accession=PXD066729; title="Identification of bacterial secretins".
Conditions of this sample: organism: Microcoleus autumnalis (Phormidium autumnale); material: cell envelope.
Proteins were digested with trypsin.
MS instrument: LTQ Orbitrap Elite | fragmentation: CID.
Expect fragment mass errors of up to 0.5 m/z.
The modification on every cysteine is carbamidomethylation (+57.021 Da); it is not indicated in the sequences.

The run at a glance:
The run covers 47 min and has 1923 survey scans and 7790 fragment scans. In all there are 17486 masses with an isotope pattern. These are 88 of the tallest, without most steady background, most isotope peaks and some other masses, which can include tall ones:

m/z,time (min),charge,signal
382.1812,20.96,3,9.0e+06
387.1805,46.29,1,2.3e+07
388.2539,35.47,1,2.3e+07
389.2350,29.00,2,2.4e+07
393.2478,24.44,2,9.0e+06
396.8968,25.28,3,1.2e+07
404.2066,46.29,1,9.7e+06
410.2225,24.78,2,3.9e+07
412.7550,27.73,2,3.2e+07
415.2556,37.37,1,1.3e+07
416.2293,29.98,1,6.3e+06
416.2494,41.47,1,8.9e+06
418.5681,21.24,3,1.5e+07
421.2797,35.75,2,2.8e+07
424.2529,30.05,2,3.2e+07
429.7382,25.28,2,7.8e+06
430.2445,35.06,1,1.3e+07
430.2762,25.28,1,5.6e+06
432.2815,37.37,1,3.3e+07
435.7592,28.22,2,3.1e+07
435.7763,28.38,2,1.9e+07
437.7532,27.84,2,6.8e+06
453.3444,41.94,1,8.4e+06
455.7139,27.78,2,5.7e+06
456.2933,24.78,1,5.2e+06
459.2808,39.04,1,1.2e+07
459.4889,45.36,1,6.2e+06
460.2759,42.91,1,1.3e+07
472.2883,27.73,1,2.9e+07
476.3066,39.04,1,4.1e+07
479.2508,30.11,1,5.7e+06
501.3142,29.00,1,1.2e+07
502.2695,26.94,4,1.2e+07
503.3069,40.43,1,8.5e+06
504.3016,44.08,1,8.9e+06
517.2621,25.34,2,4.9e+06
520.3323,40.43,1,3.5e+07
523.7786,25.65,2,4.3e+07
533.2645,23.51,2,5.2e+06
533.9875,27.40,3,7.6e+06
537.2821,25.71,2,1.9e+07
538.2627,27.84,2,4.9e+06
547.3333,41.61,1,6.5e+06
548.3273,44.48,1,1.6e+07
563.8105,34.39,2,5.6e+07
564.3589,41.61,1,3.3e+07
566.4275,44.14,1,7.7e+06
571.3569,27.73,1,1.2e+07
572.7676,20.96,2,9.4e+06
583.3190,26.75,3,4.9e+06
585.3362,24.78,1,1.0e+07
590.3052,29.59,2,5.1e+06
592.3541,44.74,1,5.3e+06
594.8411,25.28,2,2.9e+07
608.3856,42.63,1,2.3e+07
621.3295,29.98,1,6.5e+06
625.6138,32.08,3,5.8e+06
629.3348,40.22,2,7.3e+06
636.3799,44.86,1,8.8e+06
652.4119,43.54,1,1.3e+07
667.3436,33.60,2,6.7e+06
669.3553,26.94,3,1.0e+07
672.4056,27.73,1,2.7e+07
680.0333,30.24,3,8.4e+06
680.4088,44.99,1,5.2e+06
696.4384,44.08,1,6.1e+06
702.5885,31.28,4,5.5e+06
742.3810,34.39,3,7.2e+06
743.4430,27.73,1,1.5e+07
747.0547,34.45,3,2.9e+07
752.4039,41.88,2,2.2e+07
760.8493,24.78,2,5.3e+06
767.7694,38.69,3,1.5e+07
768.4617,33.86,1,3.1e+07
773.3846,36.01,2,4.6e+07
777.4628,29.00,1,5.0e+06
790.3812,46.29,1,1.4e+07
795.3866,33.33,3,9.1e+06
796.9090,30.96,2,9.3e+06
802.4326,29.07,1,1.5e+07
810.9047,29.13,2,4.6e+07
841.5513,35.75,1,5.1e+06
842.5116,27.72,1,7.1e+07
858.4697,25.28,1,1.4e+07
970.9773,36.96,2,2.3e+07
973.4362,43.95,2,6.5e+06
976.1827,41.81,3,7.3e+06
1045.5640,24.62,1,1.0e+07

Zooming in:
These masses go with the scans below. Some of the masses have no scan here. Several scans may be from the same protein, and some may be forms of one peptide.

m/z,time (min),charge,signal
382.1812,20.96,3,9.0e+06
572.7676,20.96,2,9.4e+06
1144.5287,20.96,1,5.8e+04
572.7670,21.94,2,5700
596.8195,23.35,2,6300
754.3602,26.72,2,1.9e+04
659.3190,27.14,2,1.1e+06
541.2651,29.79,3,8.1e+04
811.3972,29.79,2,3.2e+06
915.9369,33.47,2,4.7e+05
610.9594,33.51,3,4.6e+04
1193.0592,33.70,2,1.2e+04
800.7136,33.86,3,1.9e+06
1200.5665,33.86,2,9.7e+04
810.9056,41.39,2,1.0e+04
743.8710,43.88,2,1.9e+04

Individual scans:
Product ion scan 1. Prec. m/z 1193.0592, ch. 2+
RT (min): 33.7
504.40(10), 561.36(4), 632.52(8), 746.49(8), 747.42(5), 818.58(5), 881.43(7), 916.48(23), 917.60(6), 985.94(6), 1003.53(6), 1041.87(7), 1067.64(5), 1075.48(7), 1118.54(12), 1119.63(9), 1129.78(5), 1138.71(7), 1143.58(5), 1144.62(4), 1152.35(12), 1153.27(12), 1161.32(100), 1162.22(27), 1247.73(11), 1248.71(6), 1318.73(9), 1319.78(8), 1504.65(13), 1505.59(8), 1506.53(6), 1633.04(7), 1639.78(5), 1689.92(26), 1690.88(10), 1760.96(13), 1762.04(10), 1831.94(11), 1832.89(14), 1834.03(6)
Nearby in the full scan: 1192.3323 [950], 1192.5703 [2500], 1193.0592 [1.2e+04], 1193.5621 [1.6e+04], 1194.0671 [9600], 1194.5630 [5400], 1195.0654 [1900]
What it could be:
#1 GM[Oxidation]VLHAAGQWAESN[Deamidated]AVLEEAER	fairly confident
Protein: Lipoprotein (MXAN_5683, Q1D0K2, Myxococcus xanthus)
Identified fragments: 504.40: y4; 746.49: y6; 916.48: y8 or y17^2; 1067.64: b10; 1118.54: y10; 1119.63: y10 isotope; 1138.71: b11; 1247.73: y11; 1248.71: y11 isotope; 1318.73: y12; 1319.78: y12 isotope; 1504.65: y13; 1505.59: y13 isotope; 1633.04: y14; 1639.78: b16; 1689.92: y15; 1690.88: y15 isotope; 1760.96: y16; 1762.04: y16 isotope; 1831.94: y17; 1832.89: y17 isotope

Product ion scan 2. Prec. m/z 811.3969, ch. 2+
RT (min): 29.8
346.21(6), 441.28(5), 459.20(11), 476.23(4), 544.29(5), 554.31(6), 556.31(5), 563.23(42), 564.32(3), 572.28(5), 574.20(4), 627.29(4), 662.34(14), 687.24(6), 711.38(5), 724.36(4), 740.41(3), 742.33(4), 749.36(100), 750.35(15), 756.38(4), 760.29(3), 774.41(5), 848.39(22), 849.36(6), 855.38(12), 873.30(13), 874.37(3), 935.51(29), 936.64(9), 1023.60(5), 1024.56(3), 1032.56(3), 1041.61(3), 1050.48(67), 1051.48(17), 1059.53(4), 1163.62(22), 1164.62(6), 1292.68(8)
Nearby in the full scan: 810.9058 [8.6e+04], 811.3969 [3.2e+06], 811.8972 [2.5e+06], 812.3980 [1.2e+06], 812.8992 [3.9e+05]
What it could be:
#1 LSEQ[Deamidated]IDSVSVSEEAK	confident
Protein: Lipoprotein (MXAN_5683, Q1D0K2, Myxococcus xanthus)
Identified fragments: 441.28: b4-H2O; 459.20: b4; 476.23: y4; 544.29: a5; 554.31: b5-H2O; 563.23: y5; 564.32: y5 isotope; 572.28: b5; 662.34: y6; 687.24: b6; 711.38: y13^2; 749.36: y7; 750.35: y7 isotope; 756.38: b7-H2O; 774.41: b7; 848.39: y8; 849.36: y8 isotope; 855.38: b8-H2O; 873.30: b8; 874.37: b8 isotope; 935.51: y9; 936.64: y9 isotope; 1032.56: y10-H2O; 1041.61: b10-H2O; 1050.48: y10; 1051.48: y10 isotope; 1059.53: b10; 1163.62: y11; 1164.62: y11 isotope; 1292.68: y12

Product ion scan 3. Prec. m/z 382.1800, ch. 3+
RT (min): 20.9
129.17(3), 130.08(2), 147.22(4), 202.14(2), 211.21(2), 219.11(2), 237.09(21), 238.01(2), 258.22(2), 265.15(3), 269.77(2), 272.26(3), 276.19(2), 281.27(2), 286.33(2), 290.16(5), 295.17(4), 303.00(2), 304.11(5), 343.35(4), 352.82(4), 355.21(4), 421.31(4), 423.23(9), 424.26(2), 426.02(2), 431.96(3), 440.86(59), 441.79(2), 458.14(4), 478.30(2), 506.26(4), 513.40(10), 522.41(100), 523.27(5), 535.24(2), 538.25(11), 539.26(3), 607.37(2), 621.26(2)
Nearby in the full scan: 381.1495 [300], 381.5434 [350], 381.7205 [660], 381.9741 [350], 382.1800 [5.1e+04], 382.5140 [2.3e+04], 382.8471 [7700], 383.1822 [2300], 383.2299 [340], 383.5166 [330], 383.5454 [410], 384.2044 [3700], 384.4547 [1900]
What it could be:
#1 TYRGEDFEK	confident
Protein: Lipoprotein (MXAN_5683, Q1D0K2, Myxococcus xanthus)
Identified fragments: 129.17: y1-H2O; 147.22: y1; 237.09: a2; 258.22: y2-H2O; 265.15: b2; 276.19: y2; 421.31: b3; 423.23: y3; 424.26: y3 isotope; 440.86: y7^2; 478.30: b4; 513.40: y8-H2O^2; 522.41: y8^2; 538.25: y4; 539.26: y4 isotope; 607.37: b5

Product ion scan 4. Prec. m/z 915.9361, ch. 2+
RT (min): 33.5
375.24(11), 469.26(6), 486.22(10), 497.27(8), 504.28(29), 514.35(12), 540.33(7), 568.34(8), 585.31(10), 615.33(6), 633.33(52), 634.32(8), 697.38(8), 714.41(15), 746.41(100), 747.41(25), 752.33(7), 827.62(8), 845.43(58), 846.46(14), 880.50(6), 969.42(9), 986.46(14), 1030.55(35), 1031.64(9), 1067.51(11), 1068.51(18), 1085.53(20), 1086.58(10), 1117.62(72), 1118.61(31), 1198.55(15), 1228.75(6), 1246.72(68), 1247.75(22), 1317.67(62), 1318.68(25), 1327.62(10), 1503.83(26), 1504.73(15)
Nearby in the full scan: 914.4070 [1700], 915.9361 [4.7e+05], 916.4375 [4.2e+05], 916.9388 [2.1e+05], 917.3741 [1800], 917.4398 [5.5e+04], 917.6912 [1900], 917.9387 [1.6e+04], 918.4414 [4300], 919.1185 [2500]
Against scan 1, the neutral mass is about 554.25 Da lighter. Shared peaks include that scan's y4 and y6. Shifted by that mass: that scan's b16 to 1085.53 (b11 here).
What it could be:
#1 AAGQWAESNAVLEEAER	confident
Protein: Lipoprotein (MXAN_5683, Q1D0K2, Myxococcus xanthus)
Identified fragments: 375.24: y3; 486.22: y4-H2O or a5; 497.27: b5-NH3; 504.28: y4; 514.35: b5; 568.34: b6-NH3; 585.31: b6; 615.33: y5-H2O; 633.33: y5; 634.32: y5 isotope; 697.38: b7-NH3; 714.41: b7; 746.41: y6; 747.41: y6 isotope; 752.33: y13^2; 827.62: y7-H2O; 845.43: y7; 846.46: y7 isotope; 880.50: y16^2; 969.42: b10-NH3; 986.46: b10; 1030.55: y9; 1031.64: y9 isotope; 1067.51: b11-H2O; 1068.51: b11-NH3; 1085.53: b11; 1086.58: b11 isotope; 1117.62: y10; 1118.61: y10 isotope; 1198.55: b12; 1228.75: y11-H2O; 1246.72: y11; 1247.75: y11 isotope; 1317.67: y12; 1318.68: y12 isotope; 1327.62: b13; 1503.83: y13; 1504.73: y13 isotope

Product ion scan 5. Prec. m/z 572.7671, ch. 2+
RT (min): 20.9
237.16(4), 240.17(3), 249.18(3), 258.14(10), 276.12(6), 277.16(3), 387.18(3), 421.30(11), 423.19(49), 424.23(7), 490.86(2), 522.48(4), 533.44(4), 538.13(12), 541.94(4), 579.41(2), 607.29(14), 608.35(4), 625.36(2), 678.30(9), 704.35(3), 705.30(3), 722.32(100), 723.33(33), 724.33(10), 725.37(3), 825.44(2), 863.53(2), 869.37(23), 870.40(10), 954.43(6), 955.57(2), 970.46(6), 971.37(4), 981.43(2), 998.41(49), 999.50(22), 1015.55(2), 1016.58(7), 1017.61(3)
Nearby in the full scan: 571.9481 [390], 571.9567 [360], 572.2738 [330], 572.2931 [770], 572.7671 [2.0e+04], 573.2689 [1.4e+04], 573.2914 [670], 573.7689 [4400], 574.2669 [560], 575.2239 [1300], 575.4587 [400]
Same neutral mass as scan 3, at another charge and at about the same time. The peaks in common include scan 3's b3, b5, y2, y3, y4 and y8^2.
What it could be:
#1 TYRGEDFEK	confident
Protein: Lipoprotein (MXAN_5683, Q1D0K2, Myxococcus xanthus)
Identified fragments: 237.16: a2; 258.14: y2-H2O; 276.12: y2; 421.30: b3; 423.19: y3; 424.23: y3 isotope; 522.48: y8^2; 538.13: y4; 607.29: b5; 608.35: b5 isotope; 704.35: b6-H2O; 722.32: b6; 723.33: b6 isotope; 724.33: y6; 725.37: y6 isotope; 869.37: b7; 870.40: b7 isotope; 970.46: a8; 981.43: b8-NH3; 998.41: b8; 999.50: b8 isotope

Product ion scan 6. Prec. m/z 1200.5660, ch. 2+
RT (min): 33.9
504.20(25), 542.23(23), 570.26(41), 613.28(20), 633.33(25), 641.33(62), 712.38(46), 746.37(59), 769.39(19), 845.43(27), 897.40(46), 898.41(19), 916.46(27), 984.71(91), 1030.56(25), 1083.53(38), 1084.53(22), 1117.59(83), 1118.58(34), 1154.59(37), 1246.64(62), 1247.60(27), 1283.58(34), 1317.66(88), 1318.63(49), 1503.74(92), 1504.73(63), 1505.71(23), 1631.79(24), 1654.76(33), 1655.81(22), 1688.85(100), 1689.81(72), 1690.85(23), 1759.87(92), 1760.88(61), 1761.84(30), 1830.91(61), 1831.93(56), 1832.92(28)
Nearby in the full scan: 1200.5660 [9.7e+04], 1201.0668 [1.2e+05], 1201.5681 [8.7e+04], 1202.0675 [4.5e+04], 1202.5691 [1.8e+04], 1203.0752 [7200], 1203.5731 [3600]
Against scan 4, this peptide measures about 569.26 Da heavier. The peaks in common include that scan's y5, y6, y7, y9, y10, y11, y12 and y13. Shifted by that mass: that scan's b5 to 1083.53 (b10 here), b6 to 1154.59 (b11 here), b7 to 1283.58 (b12 here), b11 to 1654.76 (b16 here).
What it could be:
#1 GM[Dioxidation]VLHAAGQWAESNAVLEEAER	fairly confident
Protein: Lipoprotein (MXAN_5683, Q1D0K2, Myxococcus xanthus)
Identified fragments: 504.20: y4; 542.23: a5; 570.26: b5; 613.28: a6; 633.33: y5; 641.33: b6; 712.38: b7; 746.37: y6; 769.39: b8; 845.43: y7; 897.40: b9; 898.41: b9 isotope; 916.46: y8; 984.71: y18^2; 1030.56: y9; 1083.53: b10; 1084.53: b10 isotope; 1117.59: y10; 1118.58: y10 isotope; 1154.59: b11; 1246.64: y11; 1247.60: y11 isotope; 1283.58: b12; 1317.66: y12; 1318.63: y12 isotope; 1503.74: y13; 1504.73: y13 isotope; 1631.79: y14; 1654.76: b16; 1655.81: b16 isotope; 1688.85: y15; 1689.81: y15 isotope; 1759.87: y16; 1760.88: y16 isotope; 1830.91: y17; 1831.93: y17 isotope

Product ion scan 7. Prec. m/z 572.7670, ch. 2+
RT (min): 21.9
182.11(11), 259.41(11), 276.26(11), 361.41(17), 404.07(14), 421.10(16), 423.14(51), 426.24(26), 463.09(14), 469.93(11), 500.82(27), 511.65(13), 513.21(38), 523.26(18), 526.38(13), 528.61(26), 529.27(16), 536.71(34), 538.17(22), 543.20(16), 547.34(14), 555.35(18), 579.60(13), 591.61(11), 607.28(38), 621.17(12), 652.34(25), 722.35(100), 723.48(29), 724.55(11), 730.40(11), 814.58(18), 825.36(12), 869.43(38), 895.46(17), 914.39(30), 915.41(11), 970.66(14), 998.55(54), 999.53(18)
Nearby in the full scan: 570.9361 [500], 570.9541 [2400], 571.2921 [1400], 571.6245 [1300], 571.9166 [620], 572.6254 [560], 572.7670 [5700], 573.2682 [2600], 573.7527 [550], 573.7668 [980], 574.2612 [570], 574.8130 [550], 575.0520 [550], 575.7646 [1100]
Same precursor as scan 5. Recurring here: that scan's b3, b5, b6, b7, b8, y2, y3 and y4.
What it could be:
#1 TYRGEDFEK	confident
Protein: Lipoprotein (MXAN_5683, Q1D0K2, Myxococcus xanthus)
Identified fragments: 276.26: y2; 404.07: b3-NH3; 421.10: b3; 423.14: y3; 513.21: y8-H2O^2; 538.17: y4; 607.28: b5; 722.35: b6; 723.48: b6 isotope; 869.43: b7; 998.55: b8; 999.53: b8 isotope

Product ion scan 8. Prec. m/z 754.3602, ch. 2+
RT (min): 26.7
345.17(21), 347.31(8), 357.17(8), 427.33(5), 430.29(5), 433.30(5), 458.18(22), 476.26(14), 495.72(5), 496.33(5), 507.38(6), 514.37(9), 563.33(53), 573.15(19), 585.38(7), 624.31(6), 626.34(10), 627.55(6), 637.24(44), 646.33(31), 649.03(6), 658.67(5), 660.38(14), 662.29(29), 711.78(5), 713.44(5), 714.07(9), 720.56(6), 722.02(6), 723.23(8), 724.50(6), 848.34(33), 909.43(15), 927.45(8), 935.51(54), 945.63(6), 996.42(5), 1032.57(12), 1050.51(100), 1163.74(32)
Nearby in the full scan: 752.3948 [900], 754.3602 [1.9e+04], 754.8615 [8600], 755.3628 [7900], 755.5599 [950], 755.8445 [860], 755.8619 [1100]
Relative to scan 2, this peptide measures about 114.07 Da lighter. The peaks in common include that scan's y4, y5, y6, y8, y9, y10 and y11. Shifted by that mass: that scan's b4 to 345.17 (b3 here), b5 to 458.18 (b4 here), b6 to 573.15 (b5 here), b7 to 660.38 (b6 here), b10 to 945.63 (b9 here).
What it could be:
#1 SEQIDSVSVSEEAK	confident
Protein: Lipoprotein (MXAN_5683, Q1D0K2, Myxococcus xanthus)
Identified fragments: 345.17: b3; 347.31: y3; 430.29: a4; 458.18: b4; 476.26: y4; 563.33: y5; 573.15: b5; 646.33: y12^2; 660.38: b6; 662.29: y6; 848.34: y8; 927.45: b9-H2O; 935.51: y9; 945.63: b9; 1032.57: b10; 1050.51: y10; 1163.74: y11

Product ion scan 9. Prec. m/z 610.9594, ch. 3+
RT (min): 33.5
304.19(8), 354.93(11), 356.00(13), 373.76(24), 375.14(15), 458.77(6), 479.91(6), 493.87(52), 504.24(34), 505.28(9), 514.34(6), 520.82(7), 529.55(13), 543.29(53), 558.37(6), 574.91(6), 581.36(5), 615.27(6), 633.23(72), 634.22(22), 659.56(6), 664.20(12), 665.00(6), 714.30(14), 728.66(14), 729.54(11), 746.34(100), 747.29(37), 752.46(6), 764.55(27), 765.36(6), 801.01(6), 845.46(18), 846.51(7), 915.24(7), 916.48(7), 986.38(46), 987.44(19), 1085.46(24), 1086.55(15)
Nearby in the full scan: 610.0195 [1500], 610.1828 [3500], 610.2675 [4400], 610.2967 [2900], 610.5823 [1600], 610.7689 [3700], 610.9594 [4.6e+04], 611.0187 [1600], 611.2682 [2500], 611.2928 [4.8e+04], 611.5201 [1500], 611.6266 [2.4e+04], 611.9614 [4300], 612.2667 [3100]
Same neutral mass as scan 4, at another charge and at about the same time. The peaks in common include scan 4's b10, b11, y3, y4, y5, y6, y7 and y13^2.
What it could be:
#1 AAGQWAESNAVLEEAER	confident
Protein: Lipoprotein (MXAN_5683, Q1D0K2, Myxococcus xanthus)
Identified fragments: 304.19: y2; 373.76: y6^2; 375.14: y3; 458.77: y8^2; 493.87: b10^2; 504.24: y4; 505.28: y4 isotope; 514.34: b5; 543.29: b11^2; 633.23: y5; 634.22: y5 isotope; 659.56: y12^2; 664.20: b13^2; 714.30: b7; 728.66: b14^2; 746.34: y6; 747.29: y6 isotope; 752.46: y13^2; 764.55: b15^2; 845.46: y7; 846.51: y7 isotope; 915.24: b9; 986.38: b10; 987.44: b10 isotope; 1085.46: b11; 1086.55: b11 isotope

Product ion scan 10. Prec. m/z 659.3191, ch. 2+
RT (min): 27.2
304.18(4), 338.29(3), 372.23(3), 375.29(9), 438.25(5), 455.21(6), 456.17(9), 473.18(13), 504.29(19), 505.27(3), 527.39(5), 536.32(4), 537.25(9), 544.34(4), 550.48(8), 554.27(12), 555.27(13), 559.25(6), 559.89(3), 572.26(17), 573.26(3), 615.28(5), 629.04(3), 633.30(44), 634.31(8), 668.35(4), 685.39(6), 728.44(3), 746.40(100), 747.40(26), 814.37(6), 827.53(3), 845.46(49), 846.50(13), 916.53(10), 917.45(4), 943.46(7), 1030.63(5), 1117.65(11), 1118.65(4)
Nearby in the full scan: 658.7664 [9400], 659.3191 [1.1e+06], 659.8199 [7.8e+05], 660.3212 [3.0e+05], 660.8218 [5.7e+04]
Compared with scan 9, this peptide measures about 513.23 Da lighter. The peaks in common include scan 9's y2, y3, y4, y5, y6 and y7. Shifted by that mass: scan 9's b10 to 473.18 (b5 here), b11 to 572.26 (b6 here).
What it could be:
#1 AESNAVLEEAER	confident
Protein: Lipoprotein (MXAN_5683, Q1D0K2, Myxococcus xanthus)
Identified fragments: 304.18: y2; 375.29: y3; 455.21: b5-H2O; 456.17: b5-NH3; 473.18: b5; 504.29: y4; 505.27: y4 isotope; 544.34: a6; 554.27: b6-H2O; 555.27: b6-NH3; 559.25: y10^2; 572.26: b6; 573.26: b6 isotope; 615.28: y5-H2O; 633.30: y5; 634.31: y5 isotope; 668.35: b7-NH3; 685.39: b7; 728.44: y6-H2O; 746.40: y6; 747.40: y6 isotope; 814.37: b8; 827.53: y7-H2O; 845.46: y7; 846.50: y7 isotope; 916.53: y8; 917.45: y8 isotope; 943.46: b9; 1030.63: y9; 1117.65: y10; 1118.65: y10 isotope

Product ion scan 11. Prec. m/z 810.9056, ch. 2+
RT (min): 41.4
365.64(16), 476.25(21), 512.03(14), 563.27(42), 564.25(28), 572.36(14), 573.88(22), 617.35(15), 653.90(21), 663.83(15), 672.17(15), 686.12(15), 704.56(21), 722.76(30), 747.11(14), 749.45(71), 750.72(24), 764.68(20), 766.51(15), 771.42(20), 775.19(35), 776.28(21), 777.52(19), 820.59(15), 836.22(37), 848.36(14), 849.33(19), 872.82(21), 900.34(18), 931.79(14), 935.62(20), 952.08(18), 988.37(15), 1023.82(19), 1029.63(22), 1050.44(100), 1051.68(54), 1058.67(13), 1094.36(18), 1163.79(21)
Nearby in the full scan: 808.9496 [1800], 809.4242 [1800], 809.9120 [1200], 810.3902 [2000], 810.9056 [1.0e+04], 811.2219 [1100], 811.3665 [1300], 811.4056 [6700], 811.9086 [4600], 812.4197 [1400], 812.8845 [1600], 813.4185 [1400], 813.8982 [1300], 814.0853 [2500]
Compared with scan 2, this peptide measures about 0.98 Da lighter. Recurring here: that scan's y4, y5, y7, y8, y9, y10 and y11.
What it could be:
#1 LSEQIDSVSVSEEAK	confident
Protein: Lipoprotein (MXAN_5683, Q1D0K2, Myxococcus xanthus)
Identified fragments: 476.25: y4; 563.27: y5; 749.45: y7; 848.36: y8; 935.62: y9; 1050.44: y10; 1058.67: b10; 1163.79: y11

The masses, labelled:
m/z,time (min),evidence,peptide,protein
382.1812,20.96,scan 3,TYRGEDFEK,Lipoprotein (Q1D0K2)
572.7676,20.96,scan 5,TYRGEDFEK,Lipoprotein (Q1D0K2)
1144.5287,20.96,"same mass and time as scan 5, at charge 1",TYRGEDFEK,Lipoprotein (Q1D0K2)
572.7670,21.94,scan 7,TYRGEDFEK,Lipoprotein (Q1D0K2)
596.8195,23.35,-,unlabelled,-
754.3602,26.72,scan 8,SEQIDSVSVSEEAK,Lipoprotein (Q1D0K2)
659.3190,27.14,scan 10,AESNAVLEEAER,Lipoprotein (Q1D0K2)
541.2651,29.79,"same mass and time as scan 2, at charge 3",LSEQ[Deamidated]IDSVSVSEEAK,Lipoprotein (Q1D0K2)
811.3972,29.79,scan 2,LSEQ[Deamidated]IDSVSVSEEAK,Lipoprotein (Q1D0K2)
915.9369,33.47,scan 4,AAGQWAESNAVLEEAER,Lipoprotein (Q1D0K2)
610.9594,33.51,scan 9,AAGQWAESNAVLEEAER,Lipoprotein (Q1D0K2)
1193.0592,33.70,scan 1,GM[Oxidation]VLHAAGQWAESN[Deamidated]AVLEEAER,Lipoprotein (Q1D0K2)
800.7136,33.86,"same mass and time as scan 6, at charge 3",GM[Dioxidation]VLHAAGQWAESNAVLEEAER,Lipoprotein (Q1D0K2)
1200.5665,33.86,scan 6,GM[Dioxidation]VLHAAGQWAESNAVLEEAER,Lipoprotein (Q1D0K2)
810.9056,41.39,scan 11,LSEQIDSVSVSEEAK,Lipoprotein (Q1D0K2)
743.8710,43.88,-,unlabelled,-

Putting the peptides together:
- Scans 1, 2, 3, 4, 5, 6, 7, 8, 9, 10 and 11: 6 peptides of Lipoprotein (MXAN_5683, Q1D0K2, Myxococcus xanthus). These scans cover residues 76-112 and 122-130 of its 418 residues.